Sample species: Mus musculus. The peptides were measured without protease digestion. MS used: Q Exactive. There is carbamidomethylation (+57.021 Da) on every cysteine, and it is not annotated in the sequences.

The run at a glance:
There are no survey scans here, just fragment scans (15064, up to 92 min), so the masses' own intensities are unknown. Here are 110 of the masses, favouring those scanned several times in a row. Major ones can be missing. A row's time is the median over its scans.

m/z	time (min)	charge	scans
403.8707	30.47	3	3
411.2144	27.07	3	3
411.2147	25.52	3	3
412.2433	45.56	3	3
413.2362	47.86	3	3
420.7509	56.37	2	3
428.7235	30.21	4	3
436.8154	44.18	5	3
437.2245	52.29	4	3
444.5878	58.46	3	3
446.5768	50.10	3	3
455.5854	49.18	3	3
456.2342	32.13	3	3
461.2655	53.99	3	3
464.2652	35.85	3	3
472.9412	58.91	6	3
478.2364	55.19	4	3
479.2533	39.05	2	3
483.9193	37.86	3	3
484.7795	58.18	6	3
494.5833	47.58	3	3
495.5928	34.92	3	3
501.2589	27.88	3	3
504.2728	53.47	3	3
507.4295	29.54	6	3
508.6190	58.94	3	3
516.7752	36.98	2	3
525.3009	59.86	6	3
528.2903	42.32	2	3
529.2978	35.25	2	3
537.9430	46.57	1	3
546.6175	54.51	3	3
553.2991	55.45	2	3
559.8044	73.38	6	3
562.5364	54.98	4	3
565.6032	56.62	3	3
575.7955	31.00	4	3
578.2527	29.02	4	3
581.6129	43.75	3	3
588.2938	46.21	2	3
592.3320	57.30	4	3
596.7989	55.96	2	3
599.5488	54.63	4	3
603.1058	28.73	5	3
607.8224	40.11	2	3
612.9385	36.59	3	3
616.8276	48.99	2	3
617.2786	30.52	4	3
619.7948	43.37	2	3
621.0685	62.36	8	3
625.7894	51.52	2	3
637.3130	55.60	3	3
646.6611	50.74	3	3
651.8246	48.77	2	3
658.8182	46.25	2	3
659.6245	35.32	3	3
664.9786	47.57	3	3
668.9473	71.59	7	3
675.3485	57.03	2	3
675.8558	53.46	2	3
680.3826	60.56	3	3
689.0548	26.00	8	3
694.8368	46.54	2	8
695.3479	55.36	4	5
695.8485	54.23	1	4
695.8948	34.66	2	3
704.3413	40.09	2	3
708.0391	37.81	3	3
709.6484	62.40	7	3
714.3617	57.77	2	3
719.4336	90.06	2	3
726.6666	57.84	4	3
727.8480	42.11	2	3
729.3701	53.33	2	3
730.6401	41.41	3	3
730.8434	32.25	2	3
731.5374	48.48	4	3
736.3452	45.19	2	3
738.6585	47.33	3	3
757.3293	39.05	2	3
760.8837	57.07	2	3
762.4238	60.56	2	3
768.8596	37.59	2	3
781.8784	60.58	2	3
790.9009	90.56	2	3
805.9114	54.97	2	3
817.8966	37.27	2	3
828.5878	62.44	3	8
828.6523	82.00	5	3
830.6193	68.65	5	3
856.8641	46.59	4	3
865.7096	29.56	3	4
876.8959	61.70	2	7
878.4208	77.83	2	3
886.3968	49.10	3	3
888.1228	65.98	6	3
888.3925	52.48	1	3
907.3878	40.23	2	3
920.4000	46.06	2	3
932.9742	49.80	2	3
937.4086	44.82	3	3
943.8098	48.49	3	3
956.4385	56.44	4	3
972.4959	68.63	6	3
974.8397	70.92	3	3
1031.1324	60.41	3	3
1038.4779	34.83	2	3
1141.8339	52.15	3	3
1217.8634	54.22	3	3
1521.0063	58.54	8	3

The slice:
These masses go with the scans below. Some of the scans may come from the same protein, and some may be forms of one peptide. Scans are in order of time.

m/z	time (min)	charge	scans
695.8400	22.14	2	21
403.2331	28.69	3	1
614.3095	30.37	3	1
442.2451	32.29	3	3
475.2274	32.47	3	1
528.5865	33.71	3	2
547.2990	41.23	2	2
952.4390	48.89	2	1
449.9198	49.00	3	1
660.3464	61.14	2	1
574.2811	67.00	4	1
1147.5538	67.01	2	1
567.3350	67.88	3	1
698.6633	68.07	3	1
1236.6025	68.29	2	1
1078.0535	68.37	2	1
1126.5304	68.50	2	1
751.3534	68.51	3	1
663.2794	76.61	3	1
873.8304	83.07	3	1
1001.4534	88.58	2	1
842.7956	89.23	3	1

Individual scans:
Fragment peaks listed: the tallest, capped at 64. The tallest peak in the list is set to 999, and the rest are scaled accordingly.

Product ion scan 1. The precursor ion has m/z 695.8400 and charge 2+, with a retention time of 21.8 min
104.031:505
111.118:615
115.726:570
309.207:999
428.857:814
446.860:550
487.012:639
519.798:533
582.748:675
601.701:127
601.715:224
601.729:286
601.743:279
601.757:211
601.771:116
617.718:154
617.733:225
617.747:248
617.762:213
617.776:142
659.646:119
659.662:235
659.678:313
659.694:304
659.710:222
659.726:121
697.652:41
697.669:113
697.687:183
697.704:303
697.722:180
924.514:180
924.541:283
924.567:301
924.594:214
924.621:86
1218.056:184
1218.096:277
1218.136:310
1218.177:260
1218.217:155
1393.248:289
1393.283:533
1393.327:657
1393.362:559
Fragment ions: none made
Proposed peptide: unassigned

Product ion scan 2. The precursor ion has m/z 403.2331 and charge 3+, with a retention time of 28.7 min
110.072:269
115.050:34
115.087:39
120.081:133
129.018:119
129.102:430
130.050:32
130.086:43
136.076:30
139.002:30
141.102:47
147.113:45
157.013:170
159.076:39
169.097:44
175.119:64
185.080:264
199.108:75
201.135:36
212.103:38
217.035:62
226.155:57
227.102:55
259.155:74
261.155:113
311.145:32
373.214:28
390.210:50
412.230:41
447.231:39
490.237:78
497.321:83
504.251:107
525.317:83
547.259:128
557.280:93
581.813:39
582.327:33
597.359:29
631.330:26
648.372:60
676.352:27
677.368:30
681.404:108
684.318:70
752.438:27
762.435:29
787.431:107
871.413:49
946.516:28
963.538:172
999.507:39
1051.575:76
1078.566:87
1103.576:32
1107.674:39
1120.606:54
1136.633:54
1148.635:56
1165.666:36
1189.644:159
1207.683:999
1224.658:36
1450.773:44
Fragment ions: none made
Proposed peptide: no confident match

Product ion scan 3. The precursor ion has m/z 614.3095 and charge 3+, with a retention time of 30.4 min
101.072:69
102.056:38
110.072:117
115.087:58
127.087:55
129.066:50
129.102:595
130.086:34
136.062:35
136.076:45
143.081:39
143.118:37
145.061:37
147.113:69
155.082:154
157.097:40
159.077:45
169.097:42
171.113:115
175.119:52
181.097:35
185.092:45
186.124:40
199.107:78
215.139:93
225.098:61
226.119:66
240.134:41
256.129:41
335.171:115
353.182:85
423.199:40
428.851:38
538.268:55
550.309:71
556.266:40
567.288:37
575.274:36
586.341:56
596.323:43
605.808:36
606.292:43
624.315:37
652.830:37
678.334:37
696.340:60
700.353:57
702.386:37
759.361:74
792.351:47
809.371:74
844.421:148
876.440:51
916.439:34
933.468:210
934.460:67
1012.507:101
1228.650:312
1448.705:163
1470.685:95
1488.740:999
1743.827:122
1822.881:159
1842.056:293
Fragment ions:
- y_7, 702.386
- y_9, 876.440
- y_10, 933.468
- y_13 2+, 624.315
- y_14 2+, 652.830
- y_15 2+, 696.340
- y_16, 1488.740
- y_19, 1743.827
- b_2, 155.082
- b_4, 353.182
- b_9, 809.371
- y_10-NH3, 916.439
- b_4-H2O, 335.171
- b_9-NH3, 792.351
- a_2, 127.087
- internal-GPT, 256.129
- internal-PSGTNV, 556.266
Proposed peptide: PGPTPSGTNVGSSGRSPSKA (99%)
Source protein: Protein transport protein Sec61 subunit beta (Sec61b, Q9CQS8)

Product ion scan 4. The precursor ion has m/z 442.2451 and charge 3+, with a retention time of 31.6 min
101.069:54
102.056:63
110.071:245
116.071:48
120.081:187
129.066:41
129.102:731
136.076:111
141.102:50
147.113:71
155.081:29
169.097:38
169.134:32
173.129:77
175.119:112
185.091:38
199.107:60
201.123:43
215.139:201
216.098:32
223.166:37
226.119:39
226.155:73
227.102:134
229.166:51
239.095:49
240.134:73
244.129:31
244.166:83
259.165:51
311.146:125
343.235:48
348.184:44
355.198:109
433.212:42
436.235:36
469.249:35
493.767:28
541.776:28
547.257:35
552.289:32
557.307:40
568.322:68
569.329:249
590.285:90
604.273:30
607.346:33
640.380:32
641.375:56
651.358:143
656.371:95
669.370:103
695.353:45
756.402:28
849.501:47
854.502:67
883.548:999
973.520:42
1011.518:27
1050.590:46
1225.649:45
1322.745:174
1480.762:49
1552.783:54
Fragment ions:
- y_2, 215.139
- y_3, 343.235
- y_5, 569.329
- y_6, 656.371
- y_8 2+, 436.235
- y_11, 1225.649
- b_2, 201.123
- b_5, 568.322
- b_6, 669.370
- b_7, 756.402
- b_6-H2O, 651.358
- a_2, 173.129
- a_6, 641.375
- imm(E), 102.056
Proposed peptide: VTRPNTSPEKPV (99%)
Source protein: Sodium bicarbonate cotransporter 3 (Slc4a7, Q8BTY2)

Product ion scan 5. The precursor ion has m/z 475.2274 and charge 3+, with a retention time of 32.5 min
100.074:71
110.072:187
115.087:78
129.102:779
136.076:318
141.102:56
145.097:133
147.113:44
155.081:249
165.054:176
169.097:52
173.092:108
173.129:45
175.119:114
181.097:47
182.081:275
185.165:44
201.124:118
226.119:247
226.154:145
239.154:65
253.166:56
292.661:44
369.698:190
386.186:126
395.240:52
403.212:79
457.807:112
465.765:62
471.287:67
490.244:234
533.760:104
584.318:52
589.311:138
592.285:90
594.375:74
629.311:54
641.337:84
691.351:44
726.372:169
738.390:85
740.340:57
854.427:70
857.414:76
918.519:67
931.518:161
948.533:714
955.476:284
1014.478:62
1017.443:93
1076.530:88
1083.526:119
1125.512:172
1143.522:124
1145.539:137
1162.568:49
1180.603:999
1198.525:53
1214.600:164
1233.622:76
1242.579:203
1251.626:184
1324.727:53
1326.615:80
Fragment ions:
- y_1, 182.081
- y_9, 1198.525
- y_10, 1326.615
- b_2, 226.154
- b_3, 386.186
- b_8, 1014.478
- b_9, 1143.522
- b_10, 1242.579
- b_9-H2O, 1125.512
- a_10, 1214.600
- imm(Y), 136.076
Proposed peptide: PKCPKCDKEVY (99%)
Source protein: Cysteine-rich protein 1 (Crip1, P63254)
Probably mixed in: ATAPQTQHVSPMR, charge 3, m/z 475.24; its peaks: b_2 173.092, y_1 175.119, y_3 403.212, y_4 490.244, y_5 589.311, y_6 726.372, y_7 854.427, y_8 955.476, y_11 1251.626

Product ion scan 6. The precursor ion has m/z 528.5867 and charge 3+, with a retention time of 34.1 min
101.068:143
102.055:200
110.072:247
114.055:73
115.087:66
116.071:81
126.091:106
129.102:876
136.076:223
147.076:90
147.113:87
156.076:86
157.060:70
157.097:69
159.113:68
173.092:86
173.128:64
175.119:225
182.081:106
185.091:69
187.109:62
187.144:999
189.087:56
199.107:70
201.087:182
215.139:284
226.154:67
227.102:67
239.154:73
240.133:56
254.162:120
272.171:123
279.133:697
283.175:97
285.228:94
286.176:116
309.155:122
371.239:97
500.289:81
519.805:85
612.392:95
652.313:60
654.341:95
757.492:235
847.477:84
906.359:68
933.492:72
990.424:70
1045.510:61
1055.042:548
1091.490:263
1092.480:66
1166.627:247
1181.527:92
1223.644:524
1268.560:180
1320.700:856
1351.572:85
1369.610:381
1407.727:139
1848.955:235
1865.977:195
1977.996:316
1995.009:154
Fragment ions:
- y_1, 182.081
- y_2, 279.133
- y_11, 1181.527
- y_12, 1268.560
- y_13, 1369.610
- b_2, 215.139
- a_2, 187.144
- internal-GKP, 283.175
- imm(E), 102.055
- imm(H), 110.072
- imm(Y), 136.076
Proposed peptide: TLTSGGHAEHEGKPY (90%)
Source protein: Cysteine-rich protein 1 (Crip1, P63254)

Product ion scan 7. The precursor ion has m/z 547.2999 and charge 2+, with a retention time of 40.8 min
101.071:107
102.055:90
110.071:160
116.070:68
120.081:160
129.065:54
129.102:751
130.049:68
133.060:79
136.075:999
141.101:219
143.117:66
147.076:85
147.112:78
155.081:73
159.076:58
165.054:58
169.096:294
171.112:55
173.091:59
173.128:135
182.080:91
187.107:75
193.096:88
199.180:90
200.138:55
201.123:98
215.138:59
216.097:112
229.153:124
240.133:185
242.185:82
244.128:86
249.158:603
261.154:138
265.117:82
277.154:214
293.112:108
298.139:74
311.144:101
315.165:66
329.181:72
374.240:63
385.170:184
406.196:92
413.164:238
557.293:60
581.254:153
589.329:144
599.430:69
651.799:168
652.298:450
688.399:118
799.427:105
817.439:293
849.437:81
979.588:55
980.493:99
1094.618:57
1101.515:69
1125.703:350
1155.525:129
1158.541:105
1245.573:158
Fragment ions:
- y_1, 133.060
- y_2, 261.154
- y_3, 374.240
- y_5, 589.329
- y_6, 688.399
- y_7, 817.439
- y_8, 980.493
- b_2, 277.154
- b_3, 406.196
- y_2-NH3, 244.128
- y_7-H2O, 799.427
- a_2, 249.158
- internal-VSQ, 315.165
- internal-SQL, 329.181
- imm(Q), 101.071
- imm(E), 102.055
- imm(Y), 136.075
Proposed peptide: LYEVSQLKN (99%)
Source protein: Cytosolic non-specific dipeptidase (Cndp2, Q9D1A2)

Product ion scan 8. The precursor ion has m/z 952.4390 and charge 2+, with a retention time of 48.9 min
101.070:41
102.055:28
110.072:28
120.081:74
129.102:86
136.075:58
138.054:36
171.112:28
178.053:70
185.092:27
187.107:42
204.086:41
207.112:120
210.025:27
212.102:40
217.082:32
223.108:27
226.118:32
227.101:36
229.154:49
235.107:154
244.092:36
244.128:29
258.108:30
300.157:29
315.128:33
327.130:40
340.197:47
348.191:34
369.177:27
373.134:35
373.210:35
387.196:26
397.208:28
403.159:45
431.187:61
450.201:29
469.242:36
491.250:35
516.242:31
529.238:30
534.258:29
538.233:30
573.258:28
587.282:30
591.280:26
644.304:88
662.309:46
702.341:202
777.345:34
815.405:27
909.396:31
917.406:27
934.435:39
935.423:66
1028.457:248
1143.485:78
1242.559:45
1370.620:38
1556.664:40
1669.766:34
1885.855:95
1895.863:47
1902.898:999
Fragment ions:
- y_4, 491.250
- y_6, 702.341
- y_9, 1028.457
- y_10, 1143.485
- y_11, 1242.559
- y_13, 1370.620
- y_15, 1556.664
- y_16, 1669.766
- b_2, 235.107
- b_3, 348.191
- b_5, 534.258
- b_6, 591.280
- b_7, 662.309
- y_1-H2O, 102.055
- y_2-NH3, 217.082
- y_5-H2O, 587.282
- b_4-H2O, 387.196
- b_5-H2O, 516.242
- b_6-H2O, 573.258
- b_7-H2O, 644.304
- a_2, 207.112
- internal-GEG, 244.092
- internal-EGA, 258.108
- internal-LGE, 300.157
- internal-GEGA, 315.128
- internal-DPN, 327.130
- internal-PNK, 340.197
- internal-PNKE, 469.242
- imm(F), 120.081
Proposed peptide: SFLGEGAVDPNDPNKENT (99%)
Source protein: Ras GTPase-activating-like protein IQGAP2 (Iqgap2, Q3UQ44)

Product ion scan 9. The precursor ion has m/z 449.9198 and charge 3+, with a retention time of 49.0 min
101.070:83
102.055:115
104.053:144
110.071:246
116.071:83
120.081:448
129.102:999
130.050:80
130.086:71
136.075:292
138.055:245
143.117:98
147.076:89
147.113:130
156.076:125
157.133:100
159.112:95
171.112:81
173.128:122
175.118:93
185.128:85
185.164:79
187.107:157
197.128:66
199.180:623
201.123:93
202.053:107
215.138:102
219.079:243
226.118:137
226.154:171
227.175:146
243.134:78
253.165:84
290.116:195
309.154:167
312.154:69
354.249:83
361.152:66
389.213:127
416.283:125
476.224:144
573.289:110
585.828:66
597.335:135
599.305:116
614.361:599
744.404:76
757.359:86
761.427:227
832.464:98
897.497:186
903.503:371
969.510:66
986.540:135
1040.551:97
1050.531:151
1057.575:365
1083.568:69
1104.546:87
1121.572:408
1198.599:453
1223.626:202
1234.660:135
Fragment ions:
- y_3, 389.213
- y_5, 614.361
- y_6, 761.427
- y_7, 832.464
- y_8, 903.503
- y_9, 1050.531
- y_10, 1121.572
- y_11, 1234.660
- b_2, 227.175
- y_5-NH3, 597.335
- y_6-NH3, 744.404
- y_9-CH4SO, 986.540
- y_10-CH4SO, 1057.575
- y_10-NH3, 1104.546
- a_2, 199.180
- internal-AM[Oxidation]A, 290.116
- internal-PKK, 354.249
- internal-AM[Oxidation]AA, 361.152
- imm(Q), 101.070
- imm(M), 104.053
- imm(F), 120.081
Proposed peptide: LLAM[Oxidation]AAFPKKQN (99%)
Source protein: Cytochrome c oxidase subunit 7A2, mitochondrial (Cox7a2, P48771)

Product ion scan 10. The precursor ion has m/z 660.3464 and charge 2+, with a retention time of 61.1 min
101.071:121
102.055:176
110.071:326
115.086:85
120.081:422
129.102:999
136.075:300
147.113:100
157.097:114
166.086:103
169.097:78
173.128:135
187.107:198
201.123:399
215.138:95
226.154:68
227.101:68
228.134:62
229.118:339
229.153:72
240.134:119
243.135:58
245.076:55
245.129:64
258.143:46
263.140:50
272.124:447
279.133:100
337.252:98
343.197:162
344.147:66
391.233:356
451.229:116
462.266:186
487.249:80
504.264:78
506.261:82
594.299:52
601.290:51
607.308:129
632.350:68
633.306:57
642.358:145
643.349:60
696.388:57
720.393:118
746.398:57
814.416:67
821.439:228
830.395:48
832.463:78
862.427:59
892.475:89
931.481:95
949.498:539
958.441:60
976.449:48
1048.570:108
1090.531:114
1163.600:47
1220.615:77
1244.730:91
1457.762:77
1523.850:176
Fragment ions:
- y_1, 147.113
- y_3, 391.233
- y_4, 506.261
- y_5, 607.308
- y_6, 720.393
- y_7, 821.439
- y_8, 892.475
- y_9, 949.498
- y_10, 1048.570
- y_11, 1163.600
- y_12, 1220.615
- b_2, 157.097
- b_3, 272.124
- y_9-H2O, 931.481
- a_2, 129.102
- internal-TI, 215.138
- internal-VGA, 228.134
- internal-PF, 245.129
- internal-GATI, 343.197
- imm(F), 120.081
Proposed peptide: VGDVGATITDPFK (99%)
Source protein: Destrin (Dstn, Q9R0P5)

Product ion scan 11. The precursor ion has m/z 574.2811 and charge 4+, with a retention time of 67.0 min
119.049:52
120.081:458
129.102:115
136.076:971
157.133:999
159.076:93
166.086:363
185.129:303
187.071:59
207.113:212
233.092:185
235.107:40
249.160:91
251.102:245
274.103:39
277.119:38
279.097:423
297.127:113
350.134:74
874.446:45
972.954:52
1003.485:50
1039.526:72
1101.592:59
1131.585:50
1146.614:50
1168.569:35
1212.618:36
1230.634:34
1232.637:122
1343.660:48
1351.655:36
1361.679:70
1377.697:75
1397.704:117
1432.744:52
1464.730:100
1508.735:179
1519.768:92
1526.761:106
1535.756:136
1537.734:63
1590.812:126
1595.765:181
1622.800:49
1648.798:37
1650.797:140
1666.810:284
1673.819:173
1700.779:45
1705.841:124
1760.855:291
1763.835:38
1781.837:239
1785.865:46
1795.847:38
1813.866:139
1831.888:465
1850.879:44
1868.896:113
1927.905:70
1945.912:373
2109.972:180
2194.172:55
Fragment ions:
- y_1, 166.086
- y_2, 297.127
- y_8, 1039.526
- y_9, 1168.569
- y_11, 1397.704
- y_12, 1526.761
- y_13, 1673.819
- y_14, 1760.855
- y_15, 1831.888
- y_17, 2109.972
- b_2, 185.129
- y_12-H2O, 1508.735
- y_15-H2O, 1813.866
- a_2, 157.133
- internal-AS, 159.076
- internal-DA, 187.071
- internal-SF-CO, 207.113
- internal-SF, 235.107
- internal-YD-CO, 251.102
- internal-DAS, 274.103
- internal-FE, 277.119
- internal-YD, 279.097
- internal-YDA, 350.134
- imm(F), 120.081
- imm(Y), 136.076
Proposed peptide: ALYDASFETKESRKEELMF (99%)
Source protein: Destrin (Dstn, Q9R0P5)

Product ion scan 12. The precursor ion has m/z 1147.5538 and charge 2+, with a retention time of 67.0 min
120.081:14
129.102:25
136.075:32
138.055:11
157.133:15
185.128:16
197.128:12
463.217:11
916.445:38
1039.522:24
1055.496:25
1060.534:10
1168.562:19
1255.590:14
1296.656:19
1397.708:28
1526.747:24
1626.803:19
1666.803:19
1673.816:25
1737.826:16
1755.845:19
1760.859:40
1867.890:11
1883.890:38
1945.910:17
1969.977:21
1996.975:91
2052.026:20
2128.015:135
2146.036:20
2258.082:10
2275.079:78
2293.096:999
Same neutral mass as scan 11, at another charge and at about the same time. Shared peaks include that scan's b_2, y_8, y_9, y_11, y_12, y_13 and y_14.
Fragment ions:
- y_8, 1039.522
- y_9, 1168.562
- y_10, 1296.656
- y_11, 1397.708
- y_12, 1526.747
- y_13, 1673.816
- y_14, 1760.859
- y_15 2+, 916.445
- y_17 2+, 1055.496
- b_2, 185.128
- b_4, 463.217
- b_11, 1255.590
- b_14, 1626.803
- b_15, 1755.845
- b_15-H2O, 1737.826
- a_2, 157.133
- imm(F), 120.081
- imm(Y), 136.075
Proposed peptide: ALYDASFETKESRKEELMF (99%)
Source protein: Destrin (Dstn, Q9R0P5)

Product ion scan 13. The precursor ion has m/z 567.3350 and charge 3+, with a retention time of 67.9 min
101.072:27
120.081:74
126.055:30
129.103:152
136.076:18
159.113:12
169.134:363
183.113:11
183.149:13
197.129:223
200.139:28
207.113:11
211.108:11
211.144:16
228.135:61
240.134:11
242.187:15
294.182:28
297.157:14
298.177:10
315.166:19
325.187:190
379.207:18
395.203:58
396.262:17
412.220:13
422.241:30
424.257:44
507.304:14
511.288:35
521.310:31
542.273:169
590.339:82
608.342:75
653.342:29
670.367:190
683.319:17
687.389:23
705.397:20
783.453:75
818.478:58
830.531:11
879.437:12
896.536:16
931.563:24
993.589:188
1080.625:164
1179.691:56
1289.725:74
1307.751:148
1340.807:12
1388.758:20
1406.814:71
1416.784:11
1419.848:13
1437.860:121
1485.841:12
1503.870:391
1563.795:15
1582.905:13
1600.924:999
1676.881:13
Fragment ions:
- y_3, 395.203
- y_4, 542.273
- y_5, 670.367
- y_6, 783.453
- y_7, 896.536
- y_8, 993.589
- y_9, 1080.625
- y_10, 1179.691
- y_11, 1307.751
- y_12, 1406.814
- y_13, 1503.870
- y_14, 1600.924
- b_2, 197.129
- b_3, 294.182
- b_5, 521.310
- y_5-NH3, 653.342
- y_14-H2O, 1582.905
- a_2, 169.134
- internal-PL-CO, 183.149
- internal-VQ-CO, 200.139
- internal-PL, 211.144
- internal-VQ, 228.135
- internal-IK, 242.187
- internal-QVS-H2O, 297.157
- internal-SPL, 298.177
- internal-QVS, 315.166
- internal-PVQ, 325.187
- internal-QVSP, 412.220
- internal-PPVQ, 422.241
- internal-PVQV, 424.257
- internal-PVQVS, 511.288
- internal-PPVQVS, 608.342
- imm(Q), 101.072
- imm(F), 120.081
- imm(Y), 136.076
Proposed peptide: VPPVQVSPLIKFGRY (99%)
Source protein: ATP synthase F(0) complex subunit e, mitochondrial (Atp5me, Q06185)

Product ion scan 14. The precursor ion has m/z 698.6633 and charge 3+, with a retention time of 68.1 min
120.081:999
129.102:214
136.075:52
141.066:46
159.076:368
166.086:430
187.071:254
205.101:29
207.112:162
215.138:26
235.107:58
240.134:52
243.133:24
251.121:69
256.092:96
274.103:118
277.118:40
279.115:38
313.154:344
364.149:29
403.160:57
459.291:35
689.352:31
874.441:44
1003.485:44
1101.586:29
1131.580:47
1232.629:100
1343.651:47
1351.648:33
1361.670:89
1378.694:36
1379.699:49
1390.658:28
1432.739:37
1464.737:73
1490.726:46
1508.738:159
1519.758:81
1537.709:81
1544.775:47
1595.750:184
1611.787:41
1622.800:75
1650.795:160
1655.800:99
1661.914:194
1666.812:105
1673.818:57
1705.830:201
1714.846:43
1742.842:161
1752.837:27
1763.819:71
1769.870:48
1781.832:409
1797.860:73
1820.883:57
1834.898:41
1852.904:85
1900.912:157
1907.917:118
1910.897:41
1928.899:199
Fragment ions:
- y_1, 166.086
- y_2, 313.154
- y_12, 1544.775
- y_13, 1673.818
- y_14, 1820.883
- y_15, 1907.917
- b_2, 187.071
- b_3, 274.103
- b_13, 1537.709
- b_14, 1650.795
- b_15, 1781.832
- b_16, 1928.899
- y_13-H2O, 1655.800
- b_3-H2O, 256.092
- b_4-H2O, 403.160
- b_12-H2O, 1390.658
- b_15-H2O, 1763.819
- b_16-H2O, 1910.897
- a_2, 159.076
- a_14, 1622.800
- a_16, 1900.912
- internal-SF-CO, 207.112
- internal-EL-CO, 215.138
- internal-SF, 235.107
- internal-EL, 243.133
- internal-MF-CO, 251.121
- internal-FE, 277.118
- internal-MF, 279.115
- internal-SFE, 364.149
- imm(F), 120.081
Proposed peptide: DASFETKESRKEELMFF (99%)
Source protein: Destrin (Dstn, Q9R0P5)

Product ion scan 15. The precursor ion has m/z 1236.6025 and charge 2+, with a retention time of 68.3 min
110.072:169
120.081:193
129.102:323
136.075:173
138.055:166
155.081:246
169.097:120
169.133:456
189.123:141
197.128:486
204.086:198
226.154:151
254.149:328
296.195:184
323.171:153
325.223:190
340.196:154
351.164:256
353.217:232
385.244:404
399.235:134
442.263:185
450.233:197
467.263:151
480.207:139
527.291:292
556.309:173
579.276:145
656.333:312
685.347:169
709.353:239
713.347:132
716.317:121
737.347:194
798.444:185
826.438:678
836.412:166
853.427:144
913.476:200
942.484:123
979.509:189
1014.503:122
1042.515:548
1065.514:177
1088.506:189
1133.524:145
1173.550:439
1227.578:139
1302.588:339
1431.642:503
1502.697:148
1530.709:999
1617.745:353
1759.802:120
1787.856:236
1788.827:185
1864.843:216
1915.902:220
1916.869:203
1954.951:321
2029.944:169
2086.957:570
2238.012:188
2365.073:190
Fragment ions:
- y_2, 189.123
- y_4, 385.244
- y_5, 442.263
- y_6, 556.309
- y_7, 685.347
- y_8, 798.444
- y_10, 942.484
- b_3, 399.235
- b_4, 527.291
- b_5, 656.333
- b_6, 713.347
- b_7, 826.438
- b_8, 913.476
- b_9, 1042.515
- b_10, 1173.550
- b_11, 1302.588
- b_12, 1431.642
- b_12 2+, 716.317
- b_13, 1530.709
- b_14, 1617.745
- b_16, 1787.856
- b_17, 1916.869
- b_21-H2O 2+, 1133.524
- p-H2O 2+, 1227.578
- internal-GP, 155.081
- internal-PV-CO, 169.133
- internal-PV, 197.128
- internal-GPV, 254.149
- internal-PVV, 296.195
- internal-GPVV, 353.217
Proposed peptide: RELQEGLSEMEEVSGLENGPVVA (99%)
Source protein: Transmembrane protein 253 (Tmem253, Q3UNB8)

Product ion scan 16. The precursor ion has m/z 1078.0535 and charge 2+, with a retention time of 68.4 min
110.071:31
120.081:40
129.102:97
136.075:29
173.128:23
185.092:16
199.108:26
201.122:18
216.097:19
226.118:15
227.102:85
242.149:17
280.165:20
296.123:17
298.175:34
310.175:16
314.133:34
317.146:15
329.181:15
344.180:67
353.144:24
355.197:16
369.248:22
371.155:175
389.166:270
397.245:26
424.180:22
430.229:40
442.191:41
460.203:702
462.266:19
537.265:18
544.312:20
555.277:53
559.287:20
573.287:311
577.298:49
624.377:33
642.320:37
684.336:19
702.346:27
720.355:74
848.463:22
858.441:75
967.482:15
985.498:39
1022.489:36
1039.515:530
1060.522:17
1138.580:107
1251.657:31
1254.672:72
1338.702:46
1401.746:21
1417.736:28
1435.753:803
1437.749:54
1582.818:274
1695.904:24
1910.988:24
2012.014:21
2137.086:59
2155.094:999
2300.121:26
Fragment ions:
- y_2, 310.175
- y_10, 1039.515
- y_11, 1138.580
- y_12, 1251.657
- y_13, 1338.702
- y_14, 1435.753
- y_15, 1582.818
- y_16, 1695.904
- y_16 2+, 848.463
- y_19, 1910.988
- b_4, 389.166
- b_5, 460.203
- b_6, 573.287
- b_7, 720.355
- y_10-NH3, 1022.489
- y_14-H2O, 1417.736
- b_2-H2O, 227.102
- b_3-H2O, 314.133
- b_4-H2O, 371.155
- b_5-H2O, 442.191
- b_6-H2O, 555.277
- b_7-H2O, 702.346
- p, 2155.094
- internal-SL-CO, 173.128
- internal-PS, 185.092
- internal-SL, 201.122
- internal-SGA, 216.097
- internal-GAL, 242.149
- internal-PSL-H2O, 280.165
- internal-PSL, 298.175
- internal-TSGA, 317.146
- internal-SGAL, 329.181
- internal-PSLV, 397.245
- imm(F), 120.081
- imm(Y), 136.075
Proposed peptide: [Acetyl]-TTSGALFPSLVPGSRGSSTKY (99%)
Source protein: Proteasomal ubiquitin receptor ADRM1 (Adrm1, Q9JKV1)

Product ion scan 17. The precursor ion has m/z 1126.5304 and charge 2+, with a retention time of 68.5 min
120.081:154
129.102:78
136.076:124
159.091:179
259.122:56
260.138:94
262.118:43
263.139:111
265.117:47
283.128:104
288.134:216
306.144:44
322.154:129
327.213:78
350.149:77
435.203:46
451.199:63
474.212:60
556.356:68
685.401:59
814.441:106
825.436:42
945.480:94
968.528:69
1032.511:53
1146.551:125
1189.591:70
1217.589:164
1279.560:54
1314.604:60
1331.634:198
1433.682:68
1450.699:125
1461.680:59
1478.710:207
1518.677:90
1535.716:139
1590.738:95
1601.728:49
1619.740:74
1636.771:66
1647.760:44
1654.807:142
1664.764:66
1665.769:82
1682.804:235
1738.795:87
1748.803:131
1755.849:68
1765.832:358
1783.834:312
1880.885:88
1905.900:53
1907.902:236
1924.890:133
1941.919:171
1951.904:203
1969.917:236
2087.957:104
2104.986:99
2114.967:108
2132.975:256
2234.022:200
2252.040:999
Fragment ions:
- y_2, 283.128
- b_3, 327.213
- b_5, 556.356
- b_6, 685.401
- b_7, 814.441
- b_8, 945.480
- b_9, 1032.511
- b_10, 1146.551
- b_11, 1217.589
- b_12, 1331.634
- b_13, 1478.710
- b_14, 1535.716
- b_15, 1682.804
- b_16, 1783.834
- b_17, 1969.917
- b_18, 2132.975
- y_2-H2O, 265.117
- y_3-H2O, 451.199
- b_12-NH3, 1314.604
- b_13-NH3, 1461.680
- b_14-NH3, 1518.677
- b_15-H2O, 1664.764
- b_15-NH3, 1665.769
- b_16-H2O, 1765.832
- b_17-H2O, 1951.904
- b_18-H2O, 2114.967
- a_11, 1189.591
- a_13, 1450.699
- a_15, 1654.807
- a_16, 1755.849
- a_17, 1941.919
- a_18, 2104.986
- p, 2252.040
- internal-TW-CO, 260.138
- internal-NF, 262.118
- internal-TW, 288.134
- internal-GFT, 306.144
- internal-WY-CO, 322.154
- internal-WY, 350.149
- internal-FTW, 435.203
- imm(F), 120.081
- imm(Y), 136.076
- imm(W), 159.091
Proposed peptide: GLRTKEEMSNANFGFTWYT (99%)
Source protein: NADH dehydrogenase [ubiquinone] 1 alpha subcomplex subunit 13 (Ndufa13, Q9ERS2)

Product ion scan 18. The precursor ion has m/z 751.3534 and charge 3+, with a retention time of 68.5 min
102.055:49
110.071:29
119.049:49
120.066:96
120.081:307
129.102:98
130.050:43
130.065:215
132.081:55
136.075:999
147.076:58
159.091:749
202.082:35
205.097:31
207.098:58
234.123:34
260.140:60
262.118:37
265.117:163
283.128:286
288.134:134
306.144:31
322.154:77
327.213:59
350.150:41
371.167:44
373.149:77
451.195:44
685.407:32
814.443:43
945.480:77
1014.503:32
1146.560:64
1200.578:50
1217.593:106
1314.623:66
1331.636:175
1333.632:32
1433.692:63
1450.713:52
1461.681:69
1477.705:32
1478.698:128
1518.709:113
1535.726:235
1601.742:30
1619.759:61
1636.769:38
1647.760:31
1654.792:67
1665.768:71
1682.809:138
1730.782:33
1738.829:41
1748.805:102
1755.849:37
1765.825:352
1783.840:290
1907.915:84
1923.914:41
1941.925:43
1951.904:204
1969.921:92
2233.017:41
Same neutral mass as scan 17, at another charge and at about the same time. The peaks in common include scan 17's b_10, b_11, b_12, b_13, b_14, b_16, b_17 and y_2.
Fragment ions:
- y_1, 120.066
- y_2, 283.128
- b_3, 327.213
- b_7, 814.443
- b_8, 945.480
- b_10, 1146.560
- b_11, 1217.593
- b_12, 1331.636
- b_13, 1478.698
- b_14, 1535.726
- b_16, 1783.840
- b_17, 1969.921
- y_1-H2O, 102.055
- y_2-H2O, 265.117
- y_3-H2O, 451.195
- b_9-H2O, 1014.503
- b_13-NH3, 1461.681
- b_14-NH3, 1518.709
- b_15-NH3, 1665.768
- b_16-H2O, 1765.825
- b_17-H2O, 1951.904
- a_13, 1450.713
- a_16, 1755.849
- a_17, 1941.925
- internal-SN, 202.082
- internal-FG, 205.097
- internal-NF-CO, 234.123
- internal-TW-CO, 260.140
- internal-NF, 262.118
- internal-TW, 288.134
- internal-GFT, 306.144
- internal-WY-CO, 322.154
- internal-WY, 350.150
- imm(F), 120.081
- imm(Y), 136.075
- imm(W), 159.091
Proposed peptide: GLRTKEEMSNANFGFTWYT (99%)
Source protein: NADH dehydrogenase [ubiquinone] 1 alpha subcomplex subunit 13 (Ndufa13, Q9ERS2)

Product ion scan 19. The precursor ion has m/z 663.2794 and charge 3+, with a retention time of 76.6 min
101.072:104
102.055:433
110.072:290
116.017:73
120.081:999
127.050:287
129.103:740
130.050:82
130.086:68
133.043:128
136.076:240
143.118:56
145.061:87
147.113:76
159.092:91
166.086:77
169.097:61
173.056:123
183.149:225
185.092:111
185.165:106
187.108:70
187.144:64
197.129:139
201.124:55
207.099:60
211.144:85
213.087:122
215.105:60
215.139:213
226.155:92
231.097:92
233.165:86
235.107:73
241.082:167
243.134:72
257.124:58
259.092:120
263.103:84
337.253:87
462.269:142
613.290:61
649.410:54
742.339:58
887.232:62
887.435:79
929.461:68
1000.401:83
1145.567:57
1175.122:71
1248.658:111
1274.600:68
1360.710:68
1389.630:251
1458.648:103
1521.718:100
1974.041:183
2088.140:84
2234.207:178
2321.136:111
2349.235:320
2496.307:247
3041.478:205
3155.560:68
Fragment ions: none made
Proposed peptide: unidentified

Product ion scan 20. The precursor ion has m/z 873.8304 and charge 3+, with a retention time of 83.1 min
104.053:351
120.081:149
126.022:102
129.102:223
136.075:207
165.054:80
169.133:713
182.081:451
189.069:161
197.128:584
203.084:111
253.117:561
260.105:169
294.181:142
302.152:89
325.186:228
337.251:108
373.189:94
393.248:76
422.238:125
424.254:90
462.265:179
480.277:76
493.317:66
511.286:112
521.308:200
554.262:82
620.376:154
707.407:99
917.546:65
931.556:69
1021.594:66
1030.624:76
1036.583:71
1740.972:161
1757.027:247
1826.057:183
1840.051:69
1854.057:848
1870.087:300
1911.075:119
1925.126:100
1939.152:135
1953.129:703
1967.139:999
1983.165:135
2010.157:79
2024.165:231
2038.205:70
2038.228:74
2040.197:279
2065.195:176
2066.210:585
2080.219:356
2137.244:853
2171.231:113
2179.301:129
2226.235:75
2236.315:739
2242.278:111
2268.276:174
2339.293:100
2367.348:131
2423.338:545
Relative to scan 13, the neutral mass is about 919.49 Da heavier. Shared peaks include that scan's b_2, b_3 and b_5. Moved by the same mass: scan 13's y_13 to 2423.338 (y_22 here).
Fragment ions:
- y_1, 182.081
- y_2, 253.117
- y_5, 554.262
- y_22, 2423.338
- b_2, 197.128
- b_3, 294.181
- b_4, 393.248
- b_5, 521.308
- b_6, 620.376
- b_7, 707.407
- b_9, 917.546
- b_10, 1030.624
- b_17, 1840.051
- b_18, 1953.129
- b_19, 2066.210
- b_20, 2179.301
- b_21, 2236.315
- b_22, 2367.348
- a_2, 169.133
- a_18, 1925.126
- a_19, 2038.228
- internal-GM, 189.069
- internal-MA, 203.084
- internal-GMA, 260.105
- internal-IGM, 302.152
- internal-PVQ, 325.186
- internal-IGMA, 373.189
- internal-PPVQ, 422.238
- internal-PVQV, 424.254
- internal-PVQVS, 511.286
- imm(M), 104.053
- imm(F), 120.081
- imm(Y), 136.075
Proposed peptide: VPPVQVSPLIKFGRYSALIIGMAY (99%)
Source protein: ATP synthase F(0) complex subunit e, mitochondrial (Atp5me, Q06185)

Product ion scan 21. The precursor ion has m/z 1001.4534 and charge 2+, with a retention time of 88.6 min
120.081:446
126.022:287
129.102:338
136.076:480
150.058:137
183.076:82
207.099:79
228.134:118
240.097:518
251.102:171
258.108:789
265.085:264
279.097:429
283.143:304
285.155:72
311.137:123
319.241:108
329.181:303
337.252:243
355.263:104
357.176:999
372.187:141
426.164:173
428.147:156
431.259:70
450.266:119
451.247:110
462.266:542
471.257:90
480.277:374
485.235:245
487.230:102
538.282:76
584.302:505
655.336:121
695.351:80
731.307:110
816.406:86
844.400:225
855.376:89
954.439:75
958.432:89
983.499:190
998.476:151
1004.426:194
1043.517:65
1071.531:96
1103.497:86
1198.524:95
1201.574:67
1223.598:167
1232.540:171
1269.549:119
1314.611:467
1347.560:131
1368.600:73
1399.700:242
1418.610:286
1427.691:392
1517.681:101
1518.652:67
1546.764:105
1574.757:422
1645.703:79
Fragment ions:
- y_1, 150.058
- y_2, 265.085
- y_3, 428.147
- y_6, 844.400
- y_7, 1004.426
- y_8, 1103.497
- y_9, 1232.540
- y_10, 1347.560
- y_11, 1418.610
- y_12, 1517.681
- b_3, 258.108
- b_4, 357.176
- b_5, 485.235
- b_6, 584.302
- b_7, 655.336
- b_10, 998.476
- b_12, 1314.611
- b_13, 1427.691
- b_14, 1574.757
- b_2-H2O, 183.076
- b_3-H2O, 240.097
- a_4, 329.181
- a_13, 1399.700
- a_14, 1546.764
- internal-VQ, 228.134
- internal-YD-CO, 251.102
- internal-YD, 279.097
- internal-FY-CO, 283.143
- internal-GVQ, 285.155
- internal-FY, 311.137
- internal-SGVQ, 372.187
- internal-FYD, 426.164
- imm(F), 120.081
- imm(Y), 136.076
Proposed peptide: [Acetyl]-ASGVQVADEVCRIFYDM (99%)
Source protein: Destrin (Dstn, Q9R0P5)

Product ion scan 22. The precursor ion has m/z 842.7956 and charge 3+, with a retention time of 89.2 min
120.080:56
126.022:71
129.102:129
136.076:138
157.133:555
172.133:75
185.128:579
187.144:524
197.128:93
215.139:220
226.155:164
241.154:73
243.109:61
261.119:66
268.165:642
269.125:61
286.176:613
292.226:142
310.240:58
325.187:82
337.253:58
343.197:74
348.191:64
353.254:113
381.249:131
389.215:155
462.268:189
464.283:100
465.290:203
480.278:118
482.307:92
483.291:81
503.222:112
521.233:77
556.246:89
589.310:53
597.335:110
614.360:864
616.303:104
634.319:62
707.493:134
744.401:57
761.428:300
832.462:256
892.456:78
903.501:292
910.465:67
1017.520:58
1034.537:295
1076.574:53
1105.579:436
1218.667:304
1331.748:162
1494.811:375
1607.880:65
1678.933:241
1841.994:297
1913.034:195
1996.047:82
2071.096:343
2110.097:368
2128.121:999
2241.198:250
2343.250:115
Relative to scan 9, the neutral mass is about 1178.63 Da heavier. Recurring here: scan 9's y_3, y_6, y_7 and y_8.
Fragment ions:
- y_2, 261.119
- y_3, 389.215
- y_6, 761.428
- y_7, 832.462
- y_8, 903.501
- y_9, 1034.537
- y_10, 1105.579
- y_11, 1218.667
- y_12, 1331.748
- y_13, 1494.811
- y_14, 1607.880
- y_15, 1678.933
- y_16, 1841.994
- y_19, 2071.096
- y_20, 2128.121
- y_21, 2241.198
- b_2, 185.128
- b_3, 286.176
- b_19, 1913.034
- y_2-H2O, 243.109
- y_5-NH3, 597.335
- y_6-NH3, 744.401
- y_9-NH3, 1017.520
- y_20-H2O, 2110.097
- b_3-H2O, 268.165
- b_4-H2O, 381.249
- a_2, 157.133
- internal-LT-CO, 187.144
- internal-LT-H2O, 197.128
- internal-LT, 215.139
- internal-PK, 226.155
- internal-YAI, 348.191
- internal-PKKQ, 482.307
- imm(F), 120.080
- imm(Y), 136.076
Proposed peptide: ALTLGGTAYAIYLLAMAAFPKKQN (99%)
Source protein: Cytochrome c oxidase subunit 7A2, mitochondrial (Cox7a2, P48771)

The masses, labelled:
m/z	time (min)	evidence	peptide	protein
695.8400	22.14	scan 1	unlabelled	-
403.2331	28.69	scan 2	unlabelled	-
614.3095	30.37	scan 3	PGPTPSGTNVGSSGRSPSKA	Sec61b
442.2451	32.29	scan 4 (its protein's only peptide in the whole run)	VTRPNTSPEKPV	Slc4a7 (rests on one peptide)
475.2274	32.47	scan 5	PKCPKCDKEVY	Crip1
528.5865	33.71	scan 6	TLTSGGHAEHEGKPY	Crip1
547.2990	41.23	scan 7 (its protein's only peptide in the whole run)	LYEVSQLKN	Cndp2 (rests on one peptide)
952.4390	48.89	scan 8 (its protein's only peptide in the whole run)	SFLGEGAVDPNDPNKENT	Iqgap2 (rests on one peptide)
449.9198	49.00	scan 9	LLAM[Oxidation]AAFPKKQN	Cox7a2
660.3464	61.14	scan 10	VGDVGATITDPFK	Dstn
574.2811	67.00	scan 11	ALYDASFETKESRKEELMF	Dstn
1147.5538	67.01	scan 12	ALYDASFETKESRKEELMF	Dstn
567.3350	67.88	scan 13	VPPVQVSPLIKFGRY	Atp5me
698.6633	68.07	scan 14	DASFETKESRKEELMFF	Dstn
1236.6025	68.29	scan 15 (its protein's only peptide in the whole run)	RELQEGLSEMEEVSGLENGPVVA	Tmem253 (rests on one peptide)
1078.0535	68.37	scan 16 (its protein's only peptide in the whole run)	[Acetyl]-TTSGALFPSLVPGSRGSSTKY	Adrm1 (rests on one peptide)
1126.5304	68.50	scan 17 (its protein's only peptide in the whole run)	GLRTKEEMSNANFGFTWYT	Ndufa13 (rests on one peptide)
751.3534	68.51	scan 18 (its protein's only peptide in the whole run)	GLRTKEEMSNANFGFTWYT	Ndufa13 (rests on one peptide)
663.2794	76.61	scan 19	unlabelled	-
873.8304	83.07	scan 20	VPPVQVSPLIKFGRYSALIIGMAY	Atp5me
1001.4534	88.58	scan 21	[Acetyl]-ASGVQVADEVCRIFYDM	Dstn
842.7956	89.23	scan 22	ALTLGGTAYAIYLLAMAAFPKKQN	Cox7a2

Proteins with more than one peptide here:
- Scans 5 and 6: 2 peptides of Cysteine-rich protein 1 (Crip1, P63254). These scans cover residues 2-12 and 37-51 of its 77 residues.
- Scans 9 and 22: 2 peptides of Cytochrome c oxidase subunit 7A2, mitochondrial (Cox7a2, P48771). These scans cover residues 60-83 of its 83 residues.
- Scans 10, 11, 12, 14 and 21: 4 peptides of Destrin (Dstn, Q9R0P5). These scans cover residues 2-18, 57-69 and 83-102 of its 165 residues.
- Scans 13 and 20: 2 peptides of ATP synthase F(0) complex subunit e, mitochondrial (Atp5me, Q06185). These scans cover residues 2-25 of its 71 residues.